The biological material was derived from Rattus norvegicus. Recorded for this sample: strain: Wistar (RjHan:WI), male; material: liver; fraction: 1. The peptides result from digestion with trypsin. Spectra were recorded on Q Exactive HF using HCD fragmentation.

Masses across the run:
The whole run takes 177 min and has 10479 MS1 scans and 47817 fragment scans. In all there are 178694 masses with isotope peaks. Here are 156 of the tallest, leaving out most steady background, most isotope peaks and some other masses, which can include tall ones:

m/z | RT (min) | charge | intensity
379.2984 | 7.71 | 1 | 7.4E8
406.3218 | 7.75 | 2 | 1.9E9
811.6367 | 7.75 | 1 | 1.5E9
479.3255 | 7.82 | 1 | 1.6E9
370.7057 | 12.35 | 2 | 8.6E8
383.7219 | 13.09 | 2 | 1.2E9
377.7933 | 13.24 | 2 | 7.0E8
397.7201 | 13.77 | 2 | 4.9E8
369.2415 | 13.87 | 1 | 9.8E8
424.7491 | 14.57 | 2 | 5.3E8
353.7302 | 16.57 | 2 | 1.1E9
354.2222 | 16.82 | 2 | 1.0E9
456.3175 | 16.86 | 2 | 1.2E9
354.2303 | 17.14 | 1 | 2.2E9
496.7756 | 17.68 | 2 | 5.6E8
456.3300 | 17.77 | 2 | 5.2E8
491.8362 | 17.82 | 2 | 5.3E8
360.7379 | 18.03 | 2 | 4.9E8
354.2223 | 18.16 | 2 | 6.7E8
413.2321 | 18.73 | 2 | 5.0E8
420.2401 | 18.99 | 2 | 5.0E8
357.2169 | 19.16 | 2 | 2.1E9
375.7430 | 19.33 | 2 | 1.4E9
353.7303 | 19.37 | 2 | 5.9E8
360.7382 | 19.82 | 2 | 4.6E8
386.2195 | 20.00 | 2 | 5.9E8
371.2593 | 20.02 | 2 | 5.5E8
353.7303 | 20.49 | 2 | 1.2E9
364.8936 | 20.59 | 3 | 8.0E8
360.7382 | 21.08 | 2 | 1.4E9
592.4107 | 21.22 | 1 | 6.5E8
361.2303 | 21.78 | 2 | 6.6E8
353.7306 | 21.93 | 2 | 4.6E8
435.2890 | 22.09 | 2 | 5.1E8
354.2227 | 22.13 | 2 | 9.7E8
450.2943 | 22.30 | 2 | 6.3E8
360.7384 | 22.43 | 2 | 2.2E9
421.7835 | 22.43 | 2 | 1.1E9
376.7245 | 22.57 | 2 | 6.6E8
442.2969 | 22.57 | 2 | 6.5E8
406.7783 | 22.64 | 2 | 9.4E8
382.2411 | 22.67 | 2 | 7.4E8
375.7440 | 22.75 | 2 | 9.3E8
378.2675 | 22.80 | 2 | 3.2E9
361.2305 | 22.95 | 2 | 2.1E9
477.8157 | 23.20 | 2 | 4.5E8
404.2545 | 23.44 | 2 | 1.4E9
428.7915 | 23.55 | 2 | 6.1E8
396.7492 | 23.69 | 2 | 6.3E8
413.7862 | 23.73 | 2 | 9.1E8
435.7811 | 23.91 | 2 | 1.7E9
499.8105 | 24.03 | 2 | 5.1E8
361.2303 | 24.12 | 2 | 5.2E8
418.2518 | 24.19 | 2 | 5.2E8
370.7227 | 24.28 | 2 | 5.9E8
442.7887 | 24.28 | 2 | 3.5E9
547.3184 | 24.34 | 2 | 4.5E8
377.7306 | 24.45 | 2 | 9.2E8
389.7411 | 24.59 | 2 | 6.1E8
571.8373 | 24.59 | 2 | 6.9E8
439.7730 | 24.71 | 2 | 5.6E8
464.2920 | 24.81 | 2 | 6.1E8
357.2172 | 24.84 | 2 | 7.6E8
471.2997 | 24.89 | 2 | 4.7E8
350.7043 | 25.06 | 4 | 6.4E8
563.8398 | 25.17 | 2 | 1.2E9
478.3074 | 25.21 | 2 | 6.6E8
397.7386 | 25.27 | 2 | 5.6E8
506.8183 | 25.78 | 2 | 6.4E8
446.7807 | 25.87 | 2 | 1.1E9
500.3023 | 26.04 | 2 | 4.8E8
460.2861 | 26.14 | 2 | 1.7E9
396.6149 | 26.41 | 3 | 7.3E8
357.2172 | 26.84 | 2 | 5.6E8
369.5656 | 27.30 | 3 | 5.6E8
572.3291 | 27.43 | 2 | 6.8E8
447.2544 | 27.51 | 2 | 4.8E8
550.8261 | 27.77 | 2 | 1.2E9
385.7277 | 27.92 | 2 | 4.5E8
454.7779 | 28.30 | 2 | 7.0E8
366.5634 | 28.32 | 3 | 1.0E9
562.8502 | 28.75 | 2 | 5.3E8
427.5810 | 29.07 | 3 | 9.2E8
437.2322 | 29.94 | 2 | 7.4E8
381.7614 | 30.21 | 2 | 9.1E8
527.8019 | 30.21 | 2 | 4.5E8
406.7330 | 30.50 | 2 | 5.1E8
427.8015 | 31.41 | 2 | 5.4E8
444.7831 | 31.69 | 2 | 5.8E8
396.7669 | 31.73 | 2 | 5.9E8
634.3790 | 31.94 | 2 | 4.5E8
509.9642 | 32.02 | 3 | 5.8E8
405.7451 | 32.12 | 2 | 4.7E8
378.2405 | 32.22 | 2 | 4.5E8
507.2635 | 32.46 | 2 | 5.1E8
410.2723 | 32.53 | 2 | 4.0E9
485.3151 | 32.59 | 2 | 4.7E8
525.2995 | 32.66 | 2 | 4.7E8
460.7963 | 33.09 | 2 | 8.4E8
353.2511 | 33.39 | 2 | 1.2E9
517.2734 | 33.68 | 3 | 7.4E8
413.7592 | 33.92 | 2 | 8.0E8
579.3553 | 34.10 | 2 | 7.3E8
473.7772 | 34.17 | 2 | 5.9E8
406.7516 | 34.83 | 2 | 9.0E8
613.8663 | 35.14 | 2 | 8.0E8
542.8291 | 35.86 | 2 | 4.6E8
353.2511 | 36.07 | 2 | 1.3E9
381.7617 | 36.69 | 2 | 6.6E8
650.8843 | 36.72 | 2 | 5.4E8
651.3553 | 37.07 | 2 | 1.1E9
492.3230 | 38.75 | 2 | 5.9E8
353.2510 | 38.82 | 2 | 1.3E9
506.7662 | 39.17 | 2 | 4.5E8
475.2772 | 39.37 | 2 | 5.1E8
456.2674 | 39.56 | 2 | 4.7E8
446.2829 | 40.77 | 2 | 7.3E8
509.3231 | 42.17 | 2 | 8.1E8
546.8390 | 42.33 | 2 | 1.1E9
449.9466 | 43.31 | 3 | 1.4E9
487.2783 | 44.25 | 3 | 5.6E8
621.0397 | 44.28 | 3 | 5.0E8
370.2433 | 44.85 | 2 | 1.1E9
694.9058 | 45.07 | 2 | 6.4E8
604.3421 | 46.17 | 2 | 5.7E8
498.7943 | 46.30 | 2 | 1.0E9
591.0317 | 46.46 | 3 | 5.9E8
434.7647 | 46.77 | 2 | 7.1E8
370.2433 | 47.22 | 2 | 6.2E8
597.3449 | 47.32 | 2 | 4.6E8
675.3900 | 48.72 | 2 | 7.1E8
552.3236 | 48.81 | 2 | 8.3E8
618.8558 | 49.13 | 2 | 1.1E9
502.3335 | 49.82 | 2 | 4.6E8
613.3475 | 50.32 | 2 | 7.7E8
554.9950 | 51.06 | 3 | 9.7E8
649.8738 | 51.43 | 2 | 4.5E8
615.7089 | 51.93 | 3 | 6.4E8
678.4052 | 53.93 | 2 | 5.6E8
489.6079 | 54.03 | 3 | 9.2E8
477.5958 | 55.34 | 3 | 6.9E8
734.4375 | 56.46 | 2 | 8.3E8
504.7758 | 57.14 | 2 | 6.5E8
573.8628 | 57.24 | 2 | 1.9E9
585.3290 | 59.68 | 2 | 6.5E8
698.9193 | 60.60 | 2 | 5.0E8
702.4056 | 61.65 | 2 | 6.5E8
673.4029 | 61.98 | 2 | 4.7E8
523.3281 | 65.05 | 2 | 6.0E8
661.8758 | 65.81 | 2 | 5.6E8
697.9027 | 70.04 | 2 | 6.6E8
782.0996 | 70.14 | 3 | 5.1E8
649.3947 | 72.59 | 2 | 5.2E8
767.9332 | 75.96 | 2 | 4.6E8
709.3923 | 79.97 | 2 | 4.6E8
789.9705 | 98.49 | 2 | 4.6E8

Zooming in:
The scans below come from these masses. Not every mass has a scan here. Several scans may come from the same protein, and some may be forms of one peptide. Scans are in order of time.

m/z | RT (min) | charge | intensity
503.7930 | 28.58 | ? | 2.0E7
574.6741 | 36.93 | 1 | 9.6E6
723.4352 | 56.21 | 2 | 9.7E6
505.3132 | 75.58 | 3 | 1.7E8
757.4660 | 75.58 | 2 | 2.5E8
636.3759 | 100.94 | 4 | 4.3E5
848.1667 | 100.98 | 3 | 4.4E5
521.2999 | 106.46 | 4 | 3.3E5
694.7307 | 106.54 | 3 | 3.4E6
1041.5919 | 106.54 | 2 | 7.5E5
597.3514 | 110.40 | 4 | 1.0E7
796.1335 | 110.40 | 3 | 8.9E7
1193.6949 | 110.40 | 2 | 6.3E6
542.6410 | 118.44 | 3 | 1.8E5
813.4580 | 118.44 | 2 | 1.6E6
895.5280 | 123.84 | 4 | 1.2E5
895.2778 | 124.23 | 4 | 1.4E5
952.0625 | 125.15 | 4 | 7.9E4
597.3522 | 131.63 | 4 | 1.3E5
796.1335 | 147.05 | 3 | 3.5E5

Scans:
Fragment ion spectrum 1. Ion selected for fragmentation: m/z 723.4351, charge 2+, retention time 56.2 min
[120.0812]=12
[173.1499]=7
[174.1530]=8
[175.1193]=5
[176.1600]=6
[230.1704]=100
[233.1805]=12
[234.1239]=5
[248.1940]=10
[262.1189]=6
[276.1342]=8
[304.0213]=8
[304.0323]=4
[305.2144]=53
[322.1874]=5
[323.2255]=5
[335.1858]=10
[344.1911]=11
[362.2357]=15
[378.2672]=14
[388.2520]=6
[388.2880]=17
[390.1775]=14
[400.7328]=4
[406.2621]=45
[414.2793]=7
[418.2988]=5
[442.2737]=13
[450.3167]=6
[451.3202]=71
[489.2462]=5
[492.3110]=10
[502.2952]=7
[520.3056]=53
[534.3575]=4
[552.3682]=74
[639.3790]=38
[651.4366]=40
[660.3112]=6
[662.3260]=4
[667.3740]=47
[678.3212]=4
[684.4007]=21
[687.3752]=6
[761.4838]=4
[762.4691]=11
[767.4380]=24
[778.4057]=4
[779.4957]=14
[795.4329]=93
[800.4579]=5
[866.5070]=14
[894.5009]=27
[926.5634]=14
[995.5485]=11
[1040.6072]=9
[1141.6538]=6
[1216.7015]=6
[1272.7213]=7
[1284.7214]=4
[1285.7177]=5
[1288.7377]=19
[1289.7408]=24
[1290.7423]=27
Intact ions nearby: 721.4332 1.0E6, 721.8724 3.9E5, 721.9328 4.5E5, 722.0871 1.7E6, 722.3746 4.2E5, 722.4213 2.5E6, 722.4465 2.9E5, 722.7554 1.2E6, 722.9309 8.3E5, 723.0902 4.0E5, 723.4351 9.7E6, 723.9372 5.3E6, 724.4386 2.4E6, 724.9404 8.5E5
Explained peaks:
* 451.32 = y1
* 552.37 = y2
* 651.44 = y3
* 779.50 = y4
* 926.56 = y5
* 1040.61 = y6
* 406.26 = b1
* 520.31 = b2
* 667.37 = b3
* 795.43 = b4
* 894.50 = b5
* 995.55 = b6
* 534.36 = y2-18
* 761.48 = y4-18
* 762.47 = y4-17
* 502.30 = b2-18
* 778.41 = b4-17
* 378.27 = a1
* 492.31 = a2
* 639.38 = a3
* 767.44 = a4
* 866.51 = a5
* 234.12 = internal NF-28
* 262.12 = internal NF
* 276.13 = internal FQ
* 390.18 = internal NFQ
* 489.25 = internal NFQV
* 120.08 = imm. F
* 305.21 = intact tag
Best candidate: (+304.21)-TNFQVTK(+304.21)
Est. probability: 0.99

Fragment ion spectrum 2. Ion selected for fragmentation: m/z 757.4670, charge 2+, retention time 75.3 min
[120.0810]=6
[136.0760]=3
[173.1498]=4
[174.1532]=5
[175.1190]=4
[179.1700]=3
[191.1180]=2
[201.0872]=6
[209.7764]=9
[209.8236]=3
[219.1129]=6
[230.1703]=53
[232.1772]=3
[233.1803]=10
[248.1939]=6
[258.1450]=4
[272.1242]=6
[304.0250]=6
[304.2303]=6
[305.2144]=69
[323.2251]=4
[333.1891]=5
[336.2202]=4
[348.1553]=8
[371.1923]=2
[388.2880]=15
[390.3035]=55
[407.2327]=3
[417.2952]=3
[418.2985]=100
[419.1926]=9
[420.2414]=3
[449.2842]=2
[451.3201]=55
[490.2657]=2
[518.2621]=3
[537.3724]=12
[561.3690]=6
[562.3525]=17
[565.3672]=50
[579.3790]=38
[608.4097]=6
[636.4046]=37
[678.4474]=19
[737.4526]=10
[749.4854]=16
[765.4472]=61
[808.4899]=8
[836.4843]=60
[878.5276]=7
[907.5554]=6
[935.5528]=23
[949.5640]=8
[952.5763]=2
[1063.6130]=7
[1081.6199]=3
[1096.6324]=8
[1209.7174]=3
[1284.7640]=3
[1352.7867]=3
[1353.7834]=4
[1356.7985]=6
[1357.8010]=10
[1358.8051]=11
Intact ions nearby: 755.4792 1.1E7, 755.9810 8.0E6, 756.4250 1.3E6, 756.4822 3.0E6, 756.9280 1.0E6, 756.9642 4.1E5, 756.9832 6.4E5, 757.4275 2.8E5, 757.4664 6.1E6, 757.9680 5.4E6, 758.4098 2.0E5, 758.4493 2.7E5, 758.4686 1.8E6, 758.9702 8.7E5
Explained peaks:
* 451.32 = y1
* 579.38 = y2
* 678.45 = y3
* 749.49 = y4
* 878.53 = y5
* 949.56 = y6
* 1096.63 = y7
* 418.30 = b1
* 565.37 = b2
* 636.40 = b3
* 765.45 = b4
* 836.48 = b5
* 935.55 = b6
* 1063.61 = b7
* 561.37 = y2-18
* 562.35 = y2-17
* 390.30 = a1
* 537.37 = a2
* 608.41 = a3
* 737.45 = a4
* 808.49 = a5
* 907.56 = a6
* 191.12 = internal FA-28
* 201.09 = internal AE
* 219.11 = internal FA
* 272.12 = internal AEA
* 348.16 = internal FAE
* 371.19 = internal AEAV
* 419.19 = internal FAEA
* 120.08 = imm. F
* 305.21 = intact tag
Best candidate: (+304.21)-LFAEAVQK(+304.21)
Est. probability: 0.99

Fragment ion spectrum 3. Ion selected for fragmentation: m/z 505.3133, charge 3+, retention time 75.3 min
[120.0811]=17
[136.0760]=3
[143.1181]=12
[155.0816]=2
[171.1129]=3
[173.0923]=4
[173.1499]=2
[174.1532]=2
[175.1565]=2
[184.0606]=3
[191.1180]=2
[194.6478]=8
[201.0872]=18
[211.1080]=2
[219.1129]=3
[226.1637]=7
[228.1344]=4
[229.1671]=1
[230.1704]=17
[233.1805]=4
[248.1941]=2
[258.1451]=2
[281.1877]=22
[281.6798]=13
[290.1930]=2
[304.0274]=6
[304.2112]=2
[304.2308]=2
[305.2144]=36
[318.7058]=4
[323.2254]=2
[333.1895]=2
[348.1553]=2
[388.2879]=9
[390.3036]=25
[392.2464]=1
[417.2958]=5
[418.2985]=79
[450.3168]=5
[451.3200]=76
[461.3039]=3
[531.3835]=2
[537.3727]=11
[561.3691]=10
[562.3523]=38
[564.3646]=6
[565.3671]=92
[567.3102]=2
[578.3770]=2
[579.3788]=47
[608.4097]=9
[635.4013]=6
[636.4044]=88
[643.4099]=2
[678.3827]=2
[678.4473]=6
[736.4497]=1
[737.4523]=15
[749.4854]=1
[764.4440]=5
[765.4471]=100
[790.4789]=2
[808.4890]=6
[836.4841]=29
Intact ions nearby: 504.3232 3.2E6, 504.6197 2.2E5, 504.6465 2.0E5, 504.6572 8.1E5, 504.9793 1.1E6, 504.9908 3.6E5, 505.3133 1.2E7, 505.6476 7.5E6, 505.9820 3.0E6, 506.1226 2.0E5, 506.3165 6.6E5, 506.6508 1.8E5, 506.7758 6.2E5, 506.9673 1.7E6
The same neutral mass as scan 2, at another charge and at about the same time. Shared peaks include scan 2's b2, b3, b4, b5, y1, y2, y3 and y4.
Explained peaks:
* 451.32 = y1
* 226.16 = y1(2+)
* 579.38 = y2
* 290.19 = y2(2+)
* 678.45 = y3
* 749.49 = y4
* 418.30 = b1
* 565.37 = b2
* 636.40 = b3
* 765.45 = b4
* 836.48 = b5
* 561.37 = y2-18
* 562.35 = y2-17
* 281.68 = y2-17(2+)
* 390.30 = a1
* 537.37 = a2
* 608.41 = a3
* 737.45 = a4
* 808.49 = a5
* 143.12 = internal AV-28
* 171.11 = internal AV
* 173.09 = internal AE-28
* 191.12 = internal FA-28
* 201.09 = internal AE
* 219.11 = internal FA
* 228.13 = internal VQ
* 348.16 = internal FAE
* 120.08 = imm. F
* 305.21 = intact tag
Best candidate: (+304.21)-LFAEAVQK(+304.21)
Est. probability: 0.99

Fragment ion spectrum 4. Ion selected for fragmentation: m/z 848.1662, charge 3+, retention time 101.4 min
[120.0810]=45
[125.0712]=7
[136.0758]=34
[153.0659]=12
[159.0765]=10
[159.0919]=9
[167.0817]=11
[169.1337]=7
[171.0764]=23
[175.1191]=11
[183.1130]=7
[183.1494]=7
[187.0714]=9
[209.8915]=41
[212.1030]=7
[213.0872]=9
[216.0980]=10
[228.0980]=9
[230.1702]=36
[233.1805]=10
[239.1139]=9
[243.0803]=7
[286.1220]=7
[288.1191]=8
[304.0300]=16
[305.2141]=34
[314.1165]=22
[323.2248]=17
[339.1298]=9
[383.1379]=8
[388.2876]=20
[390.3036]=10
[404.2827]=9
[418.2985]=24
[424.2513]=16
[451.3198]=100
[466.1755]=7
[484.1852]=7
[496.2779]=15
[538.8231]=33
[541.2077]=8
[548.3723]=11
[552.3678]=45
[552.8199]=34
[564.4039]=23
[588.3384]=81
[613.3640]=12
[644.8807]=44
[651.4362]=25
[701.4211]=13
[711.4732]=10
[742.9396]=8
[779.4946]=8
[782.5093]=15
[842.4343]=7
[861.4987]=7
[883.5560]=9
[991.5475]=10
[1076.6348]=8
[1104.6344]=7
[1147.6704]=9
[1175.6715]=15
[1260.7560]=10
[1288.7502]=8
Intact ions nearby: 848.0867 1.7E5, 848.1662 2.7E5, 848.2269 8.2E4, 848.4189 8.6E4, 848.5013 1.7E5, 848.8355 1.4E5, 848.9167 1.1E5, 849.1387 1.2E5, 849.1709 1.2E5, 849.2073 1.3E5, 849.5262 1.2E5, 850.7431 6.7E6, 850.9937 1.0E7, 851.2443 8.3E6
Against scan 1, the neutral mass is about 1096.62 Da heavier. The peaks in common include that scan's y1, y2, y3 and y4.
Explained peaks:
* 451.32 = y1
* 552.37 = y2
* 651.44 = y3
* 779.49 = y4
* 424.25 = b5(2+)
* 991.55 = b7
* 496.28 = b7(2+)
* 1104.63 = b8
* 552.82 = b8(2+)
* 1175.67 = b9
* 588.34 = b9(2+)
* 1288.75 = b10
* 644.88 = b10(2+)
* 701.42 = b11(2+)
* 742.94 = b12-18(2+)
* 1076.63 = a8
* 1147.67 = a9
* 1260.76 = a10
* 216.10 = internal TN
* 120.08 = imm. F
* 305.21 = intact tag
Best candidate: (+304.21)-RTAVDSGIALLTNFQVTK(+304.21)
Est. probability: 0.99

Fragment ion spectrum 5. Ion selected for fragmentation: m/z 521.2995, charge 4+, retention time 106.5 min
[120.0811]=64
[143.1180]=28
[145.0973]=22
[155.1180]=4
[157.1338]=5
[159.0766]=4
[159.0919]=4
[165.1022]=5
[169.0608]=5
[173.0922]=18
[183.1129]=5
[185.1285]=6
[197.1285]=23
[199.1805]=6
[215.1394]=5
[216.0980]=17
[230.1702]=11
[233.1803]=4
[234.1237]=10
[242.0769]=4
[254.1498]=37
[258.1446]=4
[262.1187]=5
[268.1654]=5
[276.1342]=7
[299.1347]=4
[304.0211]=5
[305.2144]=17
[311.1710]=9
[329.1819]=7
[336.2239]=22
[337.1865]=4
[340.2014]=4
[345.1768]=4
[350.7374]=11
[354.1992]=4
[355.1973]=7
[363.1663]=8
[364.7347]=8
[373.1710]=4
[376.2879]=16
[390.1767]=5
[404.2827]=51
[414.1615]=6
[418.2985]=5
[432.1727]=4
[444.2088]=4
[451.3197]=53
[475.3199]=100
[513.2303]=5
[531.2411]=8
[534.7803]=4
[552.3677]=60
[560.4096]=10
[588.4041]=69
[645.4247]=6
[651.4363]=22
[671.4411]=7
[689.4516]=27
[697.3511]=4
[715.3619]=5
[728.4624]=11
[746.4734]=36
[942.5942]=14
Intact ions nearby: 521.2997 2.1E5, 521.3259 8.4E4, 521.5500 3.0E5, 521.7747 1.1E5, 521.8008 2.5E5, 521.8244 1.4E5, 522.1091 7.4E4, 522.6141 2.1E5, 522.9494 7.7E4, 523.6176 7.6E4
Compared with scan 4, this peptide measures about 460.31 Da lighter. Shared peaks include scan 4's y1, y2 and y3. Moved by the same mass: scan 4's b7 to 531.24 (b6 here), b9 to 715.36 (b8 here).
Explained peaks:
* 451.32 = y1
* 552.37 = y2
* 651.44 = y3
* 173.09 = b2
* 531.24 = b6
* 715.36 = b8
* 254.15 = b3-18
* 513.23 = b6-18
* 697.35 = b8-18
* 145.10 = a2
* 258.14 = internal SGI
* 311.17 = internal LTN-18
* 329.18 = internal LTN
* 363.17 = internal TNF
* 373.17 = internal AVDS
* 390.18 = internal NFQ
* 120.08 = imm. F
* 305.21 = intact tag
Best candidate: TAVDSGIALLTNFQVTK(+304.21)
Est. probability: 0.90

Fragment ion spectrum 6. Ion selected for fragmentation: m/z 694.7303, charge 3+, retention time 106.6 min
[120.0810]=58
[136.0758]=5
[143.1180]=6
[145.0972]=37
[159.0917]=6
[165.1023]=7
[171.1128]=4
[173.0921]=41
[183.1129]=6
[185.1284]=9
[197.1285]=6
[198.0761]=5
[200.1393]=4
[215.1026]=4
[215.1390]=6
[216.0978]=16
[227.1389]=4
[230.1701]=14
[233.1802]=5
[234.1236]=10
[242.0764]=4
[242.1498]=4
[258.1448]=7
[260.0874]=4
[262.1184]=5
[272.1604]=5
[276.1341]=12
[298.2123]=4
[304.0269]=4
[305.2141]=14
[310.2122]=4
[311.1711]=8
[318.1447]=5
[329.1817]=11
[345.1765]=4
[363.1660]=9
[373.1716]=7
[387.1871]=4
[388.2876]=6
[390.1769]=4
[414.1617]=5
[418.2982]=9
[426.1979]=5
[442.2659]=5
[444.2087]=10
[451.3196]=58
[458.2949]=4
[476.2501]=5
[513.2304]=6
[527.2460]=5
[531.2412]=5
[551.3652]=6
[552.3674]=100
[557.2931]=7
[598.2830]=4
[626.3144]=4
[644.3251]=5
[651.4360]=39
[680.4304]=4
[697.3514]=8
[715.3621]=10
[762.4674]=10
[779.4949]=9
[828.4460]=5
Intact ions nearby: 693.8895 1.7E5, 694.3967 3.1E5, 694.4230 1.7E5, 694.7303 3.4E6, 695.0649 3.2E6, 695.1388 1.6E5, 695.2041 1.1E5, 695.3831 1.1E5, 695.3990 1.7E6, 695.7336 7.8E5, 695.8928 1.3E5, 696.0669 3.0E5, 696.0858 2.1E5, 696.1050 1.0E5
The same neutral mass as scan 5, in a different charge state and at about the same time. The peaks in common include that scan's b2, b6, b8, y1, y2 and y3.
Explained peaks:
* 451.32 = y1
* 552.37 = y2
* 651.44 = y3
* 779.49 = y4
* 173.09 = b2
* 272.16 = b3
* 387.19 = b4
* 531.24 = b6
* 644.33 = b7
* 715.36 = b8
* 828.45 = b9
* 762.47 = y4-17
* 513.23 = b6-18
* 626.31 = b7-18
* 697.35 = b8-18
* 145.10 = a2
* 143.12 = internal AV-28
* 171.11 = internal AV
* 185.13 = internal IA
* 197.13 = internal LT-18
* 215.10 = internal VD
* 215.14 = internal LT
* 216.10 = internal TN
* 234.12 = internal NF-28
* 242.08 = internal DSG-18
* 242.15 = internal GIA
* 258.14 = internal SGI
* 260.09 = internal DSG
* 262.12 = internal NF
* 276.13 = internal FQ
* 298.21 = internal IAL
* 311.17 = internal LTN-18
* 329.18 = internal LTN
* 363.17 = internal TNF
* 373.17 = internal AVDS
* 390.18 = internal NFQ
* 442.27 = internal LLTN
* 476.25 = internal LTNF
* 120.08 = imm. F
* 305.21 = intact tag
Best candidate: TAVDSGIALLTNFQVTK(+304.21)
Est. probability: 0.98

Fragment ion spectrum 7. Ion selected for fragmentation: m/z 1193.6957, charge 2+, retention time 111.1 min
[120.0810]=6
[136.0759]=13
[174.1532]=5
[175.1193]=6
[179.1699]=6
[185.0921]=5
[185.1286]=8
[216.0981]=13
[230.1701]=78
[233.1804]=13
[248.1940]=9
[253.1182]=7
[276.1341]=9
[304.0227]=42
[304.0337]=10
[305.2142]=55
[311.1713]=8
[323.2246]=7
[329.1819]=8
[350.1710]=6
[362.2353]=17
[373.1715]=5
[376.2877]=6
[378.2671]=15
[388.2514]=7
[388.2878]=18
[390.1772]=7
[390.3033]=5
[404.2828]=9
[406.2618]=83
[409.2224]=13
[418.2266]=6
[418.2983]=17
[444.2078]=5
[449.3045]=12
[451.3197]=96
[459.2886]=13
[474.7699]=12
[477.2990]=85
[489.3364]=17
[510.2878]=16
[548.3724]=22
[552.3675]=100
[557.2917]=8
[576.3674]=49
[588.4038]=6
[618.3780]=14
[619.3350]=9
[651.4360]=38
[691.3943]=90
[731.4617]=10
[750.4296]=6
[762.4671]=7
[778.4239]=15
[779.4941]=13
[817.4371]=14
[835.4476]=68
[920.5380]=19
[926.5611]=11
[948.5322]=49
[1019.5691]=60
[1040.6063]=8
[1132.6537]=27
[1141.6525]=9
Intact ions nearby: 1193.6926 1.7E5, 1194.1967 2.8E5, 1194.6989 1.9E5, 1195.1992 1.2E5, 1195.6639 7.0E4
Relative to scan 6, the neutral mass is about 304.21 Da heavier. Recurring here: that scan's y1, y2, y3 and y4. Shifted by that mass: that scan's b2 to 477.30, b3 to 576.37, b4 to 691.39, b6 to 835.45, b7 to 948.53.
Explained peaks:
* 451.32 = y1
* 552.37 = y2
* 651.44 = y3
* 779.49 = y4
* 926.56 = y5
* 1040.61 = y6
* 1141.65 = y7
* 406.26 = b1
* 477.30 = b2
* 576.37 = b3
* 691.39 = b4
* 778.42 = b5
* 835.45 = b6
* 948.53 = b7
* 1019.57 = b8
* 1132.65 = b9
* 762.47 = y4-17
* 459.29 = b2-18
* 817.44 = b6-18
* 378.27 = a1
* 449.30 = a2
* 548.37 = a3
* 750.43 = a5
* 920.54 = a7
* 185.13 = internal IA
* 216.10 = internal TN
* 276.13 = internal FQ
* 311.17 = internal LTN-18
* 329.18 = internal LTN
* 373.17 = internal AVDS
* 390.18 = internal NFQ
* 120.08 = imm. F
* 305.21 = intact tag
Best candidate: (+304.21)-TAVDSGIALLTNFQVTK(+304.21)
Est. probability: 0.99

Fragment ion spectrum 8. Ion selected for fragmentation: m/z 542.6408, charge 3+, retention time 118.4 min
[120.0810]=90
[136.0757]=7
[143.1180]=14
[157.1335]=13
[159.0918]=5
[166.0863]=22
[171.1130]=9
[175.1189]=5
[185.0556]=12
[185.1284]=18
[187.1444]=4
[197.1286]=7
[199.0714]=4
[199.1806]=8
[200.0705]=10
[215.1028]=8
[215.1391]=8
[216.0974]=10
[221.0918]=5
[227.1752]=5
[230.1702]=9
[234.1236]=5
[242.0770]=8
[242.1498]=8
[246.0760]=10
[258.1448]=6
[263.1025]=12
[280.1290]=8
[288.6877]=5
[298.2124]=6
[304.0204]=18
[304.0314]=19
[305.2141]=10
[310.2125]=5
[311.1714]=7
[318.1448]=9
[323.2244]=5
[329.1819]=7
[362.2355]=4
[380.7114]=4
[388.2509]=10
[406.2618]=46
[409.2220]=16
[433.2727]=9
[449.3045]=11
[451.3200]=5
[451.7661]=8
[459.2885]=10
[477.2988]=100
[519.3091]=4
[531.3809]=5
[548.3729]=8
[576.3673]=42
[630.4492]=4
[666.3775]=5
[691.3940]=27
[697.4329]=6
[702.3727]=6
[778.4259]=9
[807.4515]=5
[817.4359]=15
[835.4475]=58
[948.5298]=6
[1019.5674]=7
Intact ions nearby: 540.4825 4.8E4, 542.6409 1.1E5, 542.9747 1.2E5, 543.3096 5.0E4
Relative to scan 7, the neutral mass is about 760.48 Da lighter. Recurring here: scan 7's b1, b2, b3, b4, b5, b6, b7 and b8. Moved by the same mass: that scan's y5 to 166.09 (y1 here), y6 to 280.13 (y2 here).
Explained peaks:
* 166.09 = y1
* 280.13 = y2
* 406.26 = b1
* 477.30 = b2
* 576.37 = b3
* 691.39 = b4
* 778.43 = b5
* 835.45 = b6
* 948.53 = b7
* 1019.57 = b8
* 263.10 = y2-17
* 459.29 = b2-18
* 817.44 = b6-18
* 449.30 = a2
* 548.37 = a3
* 807.45 = a6
* 143.12 = internal AV-28
* 157.13 = internal IA-28
* 171.11 = internal AV
* 185.13 = internal IA
* 187.14 = internal LT-28
* 197.13 = internal LT-18
* 199.18 = internal LL-28
* 215.10 = internal VD
* 215.14 = internal LT
* 216.10 = internal TN
* 227.18 = internal LL
* 242.15 = internal GIA
* 258.14 = internal SGI
* 298.21 = internal IAL
* 311.17 = internal LTN-18
* 329.18 = internal LTN
* 120.08 = imm. F
* 305.21 = intact tag
Best candidate: (+304.21)-TAVDSGIALLTNF
Est. probability: 0.99

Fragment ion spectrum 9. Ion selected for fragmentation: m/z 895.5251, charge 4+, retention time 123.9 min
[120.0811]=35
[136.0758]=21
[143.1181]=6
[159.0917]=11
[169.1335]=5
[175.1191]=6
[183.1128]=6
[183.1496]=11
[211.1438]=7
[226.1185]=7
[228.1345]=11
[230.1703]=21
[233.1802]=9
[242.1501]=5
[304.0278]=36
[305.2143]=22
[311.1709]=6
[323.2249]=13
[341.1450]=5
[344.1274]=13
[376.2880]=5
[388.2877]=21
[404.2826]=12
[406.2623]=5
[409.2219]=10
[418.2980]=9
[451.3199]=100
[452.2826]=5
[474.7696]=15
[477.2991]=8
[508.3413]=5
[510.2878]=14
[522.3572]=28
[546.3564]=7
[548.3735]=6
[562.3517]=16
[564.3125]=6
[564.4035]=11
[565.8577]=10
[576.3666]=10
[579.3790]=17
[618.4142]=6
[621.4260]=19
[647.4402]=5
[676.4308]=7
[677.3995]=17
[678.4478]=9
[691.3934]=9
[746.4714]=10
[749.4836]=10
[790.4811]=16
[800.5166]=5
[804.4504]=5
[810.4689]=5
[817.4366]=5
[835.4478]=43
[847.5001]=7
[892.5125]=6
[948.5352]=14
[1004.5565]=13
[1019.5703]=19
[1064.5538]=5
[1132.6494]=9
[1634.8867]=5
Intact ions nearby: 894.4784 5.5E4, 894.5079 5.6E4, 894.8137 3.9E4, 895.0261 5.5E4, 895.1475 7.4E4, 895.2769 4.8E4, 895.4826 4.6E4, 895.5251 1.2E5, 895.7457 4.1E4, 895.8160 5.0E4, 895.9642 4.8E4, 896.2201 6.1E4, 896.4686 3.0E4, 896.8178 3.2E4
Explained peaks:
* 451.32 = y1
* 579.38 = y2
* 678.45 = y3
* 749.48 = y4
* 406.26 = b1
* 477.30 = b2
* 576.37 = b3
* 691.39 = b4
* 835.45 = b6
* 948.54 = b7
* 1019.57 = b8
* 1132.65 = b9
* 562.35 = y2-17
* 817.44 = b6-18
* 548.37 = a3
* 242.15 = internal GIA
* 647.44 = internal TK(+304.21)L
* 120.08 = imm. F
* 305.21 = intact tag
Best candidate: (+304.21)-TAVDSGIALLTNFQVTK(+304.21)LFAEAVQK(+304.21) isolated at M+2
Est. probability: 0.55
Close rivals: (+304.21)-TAVDSGIALLTNFQ(+0.98)VTK(+304.21)LFAEAVQK(+304.21) isolated at M+1 (confidence 0.20); (+304.21)-TAVDSGIALLTN(+0.98)FQVTK(+304.21)LFAEAVQK(+304.21) isolated at M+1 (confidence 0.20)

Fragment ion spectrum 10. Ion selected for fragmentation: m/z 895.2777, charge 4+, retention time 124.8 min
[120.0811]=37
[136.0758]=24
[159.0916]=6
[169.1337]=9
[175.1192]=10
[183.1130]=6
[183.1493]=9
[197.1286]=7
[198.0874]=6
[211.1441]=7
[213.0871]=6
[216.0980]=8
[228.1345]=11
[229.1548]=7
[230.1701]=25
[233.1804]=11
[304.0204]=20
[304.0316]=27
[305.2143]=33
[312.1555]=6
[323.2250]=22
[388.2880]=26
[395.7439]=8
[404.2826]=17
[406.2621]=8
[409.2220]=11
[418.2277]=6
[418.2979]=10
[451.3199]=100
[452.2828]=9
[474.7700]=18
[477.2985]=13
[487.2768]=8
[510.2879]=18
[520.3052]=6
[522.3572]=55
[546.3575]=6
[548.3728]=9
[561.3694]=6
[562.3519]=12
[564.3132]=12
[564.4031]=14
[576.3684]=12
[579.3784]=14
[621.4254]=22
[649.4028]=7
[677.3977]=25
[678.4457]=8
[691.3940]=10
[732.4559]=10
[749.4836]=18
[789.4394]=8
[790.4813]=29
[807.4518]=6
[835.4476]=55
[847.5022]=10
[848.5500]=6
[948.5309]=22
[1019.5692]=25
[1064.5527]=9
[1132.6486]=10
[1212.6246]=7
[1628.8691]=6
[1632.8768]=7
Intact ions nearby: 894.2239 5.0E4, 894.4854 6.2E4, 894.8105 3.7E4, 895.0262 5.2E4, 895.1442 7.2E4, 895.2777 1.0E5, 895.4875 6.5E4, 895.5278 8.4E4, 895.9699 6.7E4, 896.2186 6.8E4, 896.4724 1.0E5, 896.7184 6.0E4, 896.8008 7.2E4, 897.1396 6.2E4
Explained peaks:
* 451.32 = y1
* 579.38 = y2
* 678.45 = y3
* 749.48 = y4
* 406.26 = b1
* 477.30 = b2
* 576.37 = b3
* 691.39 = b4
* 835.45 = b6
* 948.53 = b7
* 1019.57 = b8
* 1132.65 = b9
* 561.37 = y2-18
* 562.35 = y2-17
* 732.46 = y4-17
* 548.37 = a3
* 807.45 = a6
* 120.08 = imm. F
* 305.21 = intact tag
Best candidate: (+304.21)-TAVDSGIALLTNFQVTK(+304.21)LFAEAVQK(+304.21) isolated at M+1
Est. probability: 0.98

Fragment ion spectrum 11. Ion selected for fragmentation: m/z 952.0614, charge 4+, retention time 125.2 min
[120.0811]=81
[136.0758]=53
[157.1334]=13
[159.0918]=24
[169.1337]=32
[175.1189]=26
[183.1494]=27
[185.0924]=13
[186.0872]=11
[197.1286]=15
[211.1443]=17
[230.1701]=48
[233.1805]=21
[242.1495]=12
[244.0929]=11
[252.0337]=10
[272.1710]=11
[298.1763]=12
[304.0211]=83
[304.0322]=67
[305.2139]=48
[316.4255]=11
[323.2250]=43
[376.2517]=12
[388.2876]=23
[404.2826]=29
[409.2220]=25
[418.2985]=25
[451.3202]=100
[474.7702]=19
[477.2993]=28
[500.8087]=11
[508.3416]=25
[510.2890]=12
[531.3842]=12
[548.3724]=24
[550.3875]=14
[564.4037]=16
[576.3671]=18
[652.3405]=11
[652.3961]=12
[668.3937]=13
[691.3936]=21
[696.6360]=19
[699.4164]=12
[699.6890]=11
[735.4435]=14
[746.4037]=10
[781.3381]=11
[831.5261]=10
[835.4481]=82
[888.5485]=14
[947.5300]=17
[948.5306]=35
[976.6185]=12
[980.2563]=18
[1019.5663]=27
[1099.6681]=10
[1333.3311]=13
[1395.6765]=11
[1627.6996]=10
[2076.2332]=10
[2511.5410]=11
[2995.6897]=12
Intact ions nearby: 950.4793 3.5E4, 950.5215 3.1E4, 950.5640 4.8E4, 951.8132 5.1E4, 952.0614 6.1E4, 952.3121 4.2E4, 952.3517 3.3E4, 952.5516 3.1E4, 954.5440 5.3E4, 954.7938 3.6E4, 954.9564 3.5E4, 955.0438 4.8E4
Explained peaks:
* 175.12 = y1
* 976.62 = y6
* 477.30 = b2
* 576.37 = b3
* 691.39 = b4
* 835.45 = b6
* 948.53 = b7
* 1019.57 = b8
* 548.37 = a3
* 242.15 = internal GIA
* 120.08 = imm. F
* 305.21 = intact tag
Best candidate: (+304.21)-TAVDSGIALLTNFQVTK(+304.21)LFAEAVQK(+304.21)AR isolated at M+1
Est. probability: 0.85

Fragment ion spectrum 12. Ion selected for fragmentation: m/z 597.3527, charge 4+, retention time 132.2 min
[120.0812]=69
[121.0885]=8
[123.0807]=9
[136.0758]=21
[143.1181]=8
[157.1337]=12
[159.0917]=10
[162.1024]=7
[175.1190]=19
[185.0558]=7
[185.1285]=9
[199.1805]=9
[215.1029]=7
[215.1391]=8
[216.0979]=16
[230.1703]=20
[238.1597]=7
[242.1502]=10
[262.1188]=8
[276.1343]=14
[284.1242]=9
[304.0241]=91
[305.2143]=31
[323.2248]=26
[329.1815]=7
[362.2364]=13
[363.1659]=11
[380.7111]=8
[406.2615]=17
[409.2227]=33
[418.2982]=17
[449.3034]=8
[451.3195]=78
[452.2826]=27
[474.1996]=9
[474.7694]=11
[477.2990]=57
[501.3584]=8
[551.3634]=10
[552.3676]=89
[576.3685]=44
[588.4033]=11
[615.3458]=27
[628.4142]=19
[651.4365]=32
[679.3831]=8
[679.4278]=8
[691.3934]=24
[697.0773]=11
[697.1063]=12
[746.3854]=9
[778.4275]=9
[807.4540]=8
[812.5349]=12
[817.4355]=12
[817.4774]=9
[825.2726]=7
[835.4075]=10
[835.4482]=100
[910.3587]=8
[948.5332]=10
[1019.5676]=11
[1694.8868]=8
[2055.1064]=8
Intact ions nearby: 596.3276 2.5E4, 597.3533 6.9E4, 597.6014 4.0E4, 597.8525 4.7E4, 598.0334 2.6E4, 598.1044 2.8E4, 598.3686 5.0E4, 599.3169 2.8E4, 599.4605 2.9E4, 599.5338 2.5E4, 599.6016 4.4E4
The same neutral mass as scan 7, in a different charge state, but 21 min later. The peaks in common include scan 7's b4, b5, b6, b7, b8, y1, y2 and y3.
Explained peaks:
* 451.32 = y1
* 552.37 = y2
* 651.44 = y3
* 406.26 = b1
* 477.30 = b2
* 576.37 = b3
* 691.39 = b4
* 778.43 = b5
* 835.45 = b6
* 948.53 = b7
* 1019.57 = b8
* 817.44 = b6-18
* 449.30 = a2
* 807.45 = a6
* 157.13 = internal IA-28
* 185.13 = internal IA
* 215.10 = internal VD
* 215.14 = internal LT
* 216.10 = internal TN
* 242.15 = internal GIA
* 262.12 = internal NF
* 276.13 = internal FQ
* 329.18 = internal LTN
* 363.17 = internal TNF
* 120.08 = imm. F
* 305.21 = intact tag
Best candidate: (+304.21)-TAVDSGIALLTNFQVTK(+304.21)
Est. probability: 0.99

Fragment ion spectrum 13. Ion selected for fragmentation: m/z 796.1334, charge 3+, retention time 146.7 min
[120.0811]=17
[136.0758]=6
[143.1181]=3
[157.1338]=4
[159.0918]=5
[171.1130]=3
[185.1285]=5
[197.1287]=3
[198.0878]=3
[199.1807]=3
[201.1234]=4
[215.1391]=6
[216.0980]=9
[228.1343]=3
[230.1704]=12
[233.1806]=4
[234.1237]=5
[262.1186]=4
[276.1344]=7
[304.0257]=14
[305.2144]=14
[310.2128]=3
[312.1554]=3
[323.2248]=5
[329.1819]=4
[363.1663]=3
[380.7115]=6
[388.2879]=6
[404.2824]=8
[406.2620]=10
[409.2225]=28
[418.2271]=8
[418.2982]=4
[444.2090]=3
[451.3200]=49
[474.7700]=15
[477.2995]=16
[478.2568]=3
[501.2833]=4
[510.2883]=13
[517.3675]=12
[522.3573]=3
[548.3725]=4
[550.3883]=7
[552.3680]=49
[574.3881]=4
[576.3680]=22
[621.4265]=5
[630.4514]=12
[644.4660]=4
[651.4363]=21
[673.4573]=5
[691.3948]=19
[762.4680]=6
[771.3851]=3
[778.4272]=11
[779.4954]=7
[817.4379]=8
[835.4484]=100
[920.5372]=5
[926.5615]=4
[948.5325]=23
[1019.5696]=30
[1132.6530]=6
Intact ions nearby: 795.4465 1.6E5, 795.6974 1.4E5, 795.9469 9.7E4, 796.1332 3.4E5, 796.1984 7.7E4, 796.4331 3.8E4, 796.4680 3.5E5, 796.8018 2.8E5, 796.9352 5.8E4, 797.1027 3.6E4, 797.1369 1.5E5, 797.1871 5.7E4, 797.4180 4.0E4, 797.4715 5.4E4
The same neutral mass as scan 7, at another charge, but 36 min later. Recurring here: scan 7's b7, b8, b9, y1, y2, y3, y4 and y5.
Explained peaks:
* 451.32 = y1
* 552.37 = y2
* 651.44 = y3
* 779.50 = y4
* 926.56 = y5
* 406.26 = b1
* 477.30 = b2
* 576.37 = b3
* 691.39 = b4
* 778.43 = b5
* 835.45 = b6
* 948.53 = b7
* 1019.57 = b8
* 1132.65 = b9
* 762.47 = y4-17
* 817.44 = b6-18
* 548.37 = a3
* 920.54 = a7
* 143.12 = internal AV-28
* 157.13 = internal IA-28
* 171.11 = internal AV
* 185.13 = internal IA
* 197.13 = internal LT-18
* 198.09 = internal TN-18
* 201.12 = internal VT
* 215.14 = internal LT
* 216.10 = internal TN
* 228.13 = internal QV
* 234.12 = internal NF-28
* 262.12 = internal NF
* 276.13 = internal FQ
* 329.18 = internal LTN
* 363.17 = internal TNF
* 120.08 = imm. F
* 305.21 = intact tag
Best candidate: (+304.21)-TAVDSGIALLTNFQVTK(+304.21)
Est. probability: 0.99

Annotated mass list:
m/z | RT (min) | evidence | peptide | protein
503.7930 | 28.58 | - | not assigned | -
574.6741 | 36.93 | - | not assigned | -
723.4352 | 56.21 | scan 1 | (+304.21)-TNFQVTK(+304.21) | Cps1
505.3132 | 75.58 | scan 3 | (+304.21)-LFAEAVQK(+304.21) | Cps1
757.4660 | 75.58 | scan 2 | (+304.21)-LFAEAVQK(+304.21) | Cps1
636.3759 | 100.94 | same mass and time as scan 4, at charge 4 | (+304.21)-RTAVDSGIALLTNFQVTK(+304.21) | Cps1
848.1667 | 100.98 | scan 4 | (+304.21)-RTAVDSGIALLTNFQVTK(+304.21) | Cps1
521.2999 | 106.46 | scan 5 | TAVDSGIALLTNFQVTK(+304.21) | Cps1
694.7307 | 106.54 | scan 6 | TAVDSGIALLTNFQVTK(+304.21) | Cps1
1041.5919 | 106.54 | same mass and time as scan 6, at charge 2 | TAVDSGIALLTNFQVTK(+304.21) | Cps1
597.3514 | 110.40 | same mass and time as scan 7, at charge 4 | (+304.21)-TAVDSGIALLTNFQVTK(+304.21) | Cps1
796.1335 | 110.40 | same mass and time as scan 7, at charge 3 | (+304.21)-TAVDSGIALLTNFQVTK(+304.21) | Cps1
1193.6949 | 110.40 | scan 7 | (+304.21)-TAVDSGIALLTNFQVTK(+304.21) | Cps1
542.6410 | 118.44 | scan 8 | (+304.21)-TAVDSGIALLTNF | Cps1
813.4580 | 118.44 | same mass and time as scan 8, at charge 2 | (+304.21)-TAVDSGIALLTNF | Cps1
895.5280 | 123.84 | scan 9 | (+304.21)-TAVDSGIALLTNFQVTK(+304.21)LFAEAVQK(+304.21) isolated at M+2 (uncertain) | Cps1
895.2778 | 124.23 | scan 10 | (+304.21)-TAVDSGIALLTNFQVTK(+304.21)LFAEAVQK(+304.21) isolated at M+1 | Cps1
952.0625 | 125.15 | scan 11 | (+304.21)-TAVDSGIALLTNFQVTK(+304.21)LFAEAVQK(+304.21)AR isolated at M+1 | Cps1
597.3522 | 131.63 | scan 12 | (+304.21)-TAVDSGIALLTNFQVTK(+304.21) | Cps1
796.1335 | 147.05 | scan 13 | (+304.21)-TAVDSGIALLTNFQVTK(+304.21) | Cps1

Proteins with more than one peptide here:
- Scans 1, 2, 3, 4, 5, 6, 7, 8, 9, 10, 11, 12 and 13: 7 peptides of Carbamoyl-phosphate synthase [ammonia], mitochondrial (Cps1, P07756). These scans cover residues 1454-1481 of its 1500 residues.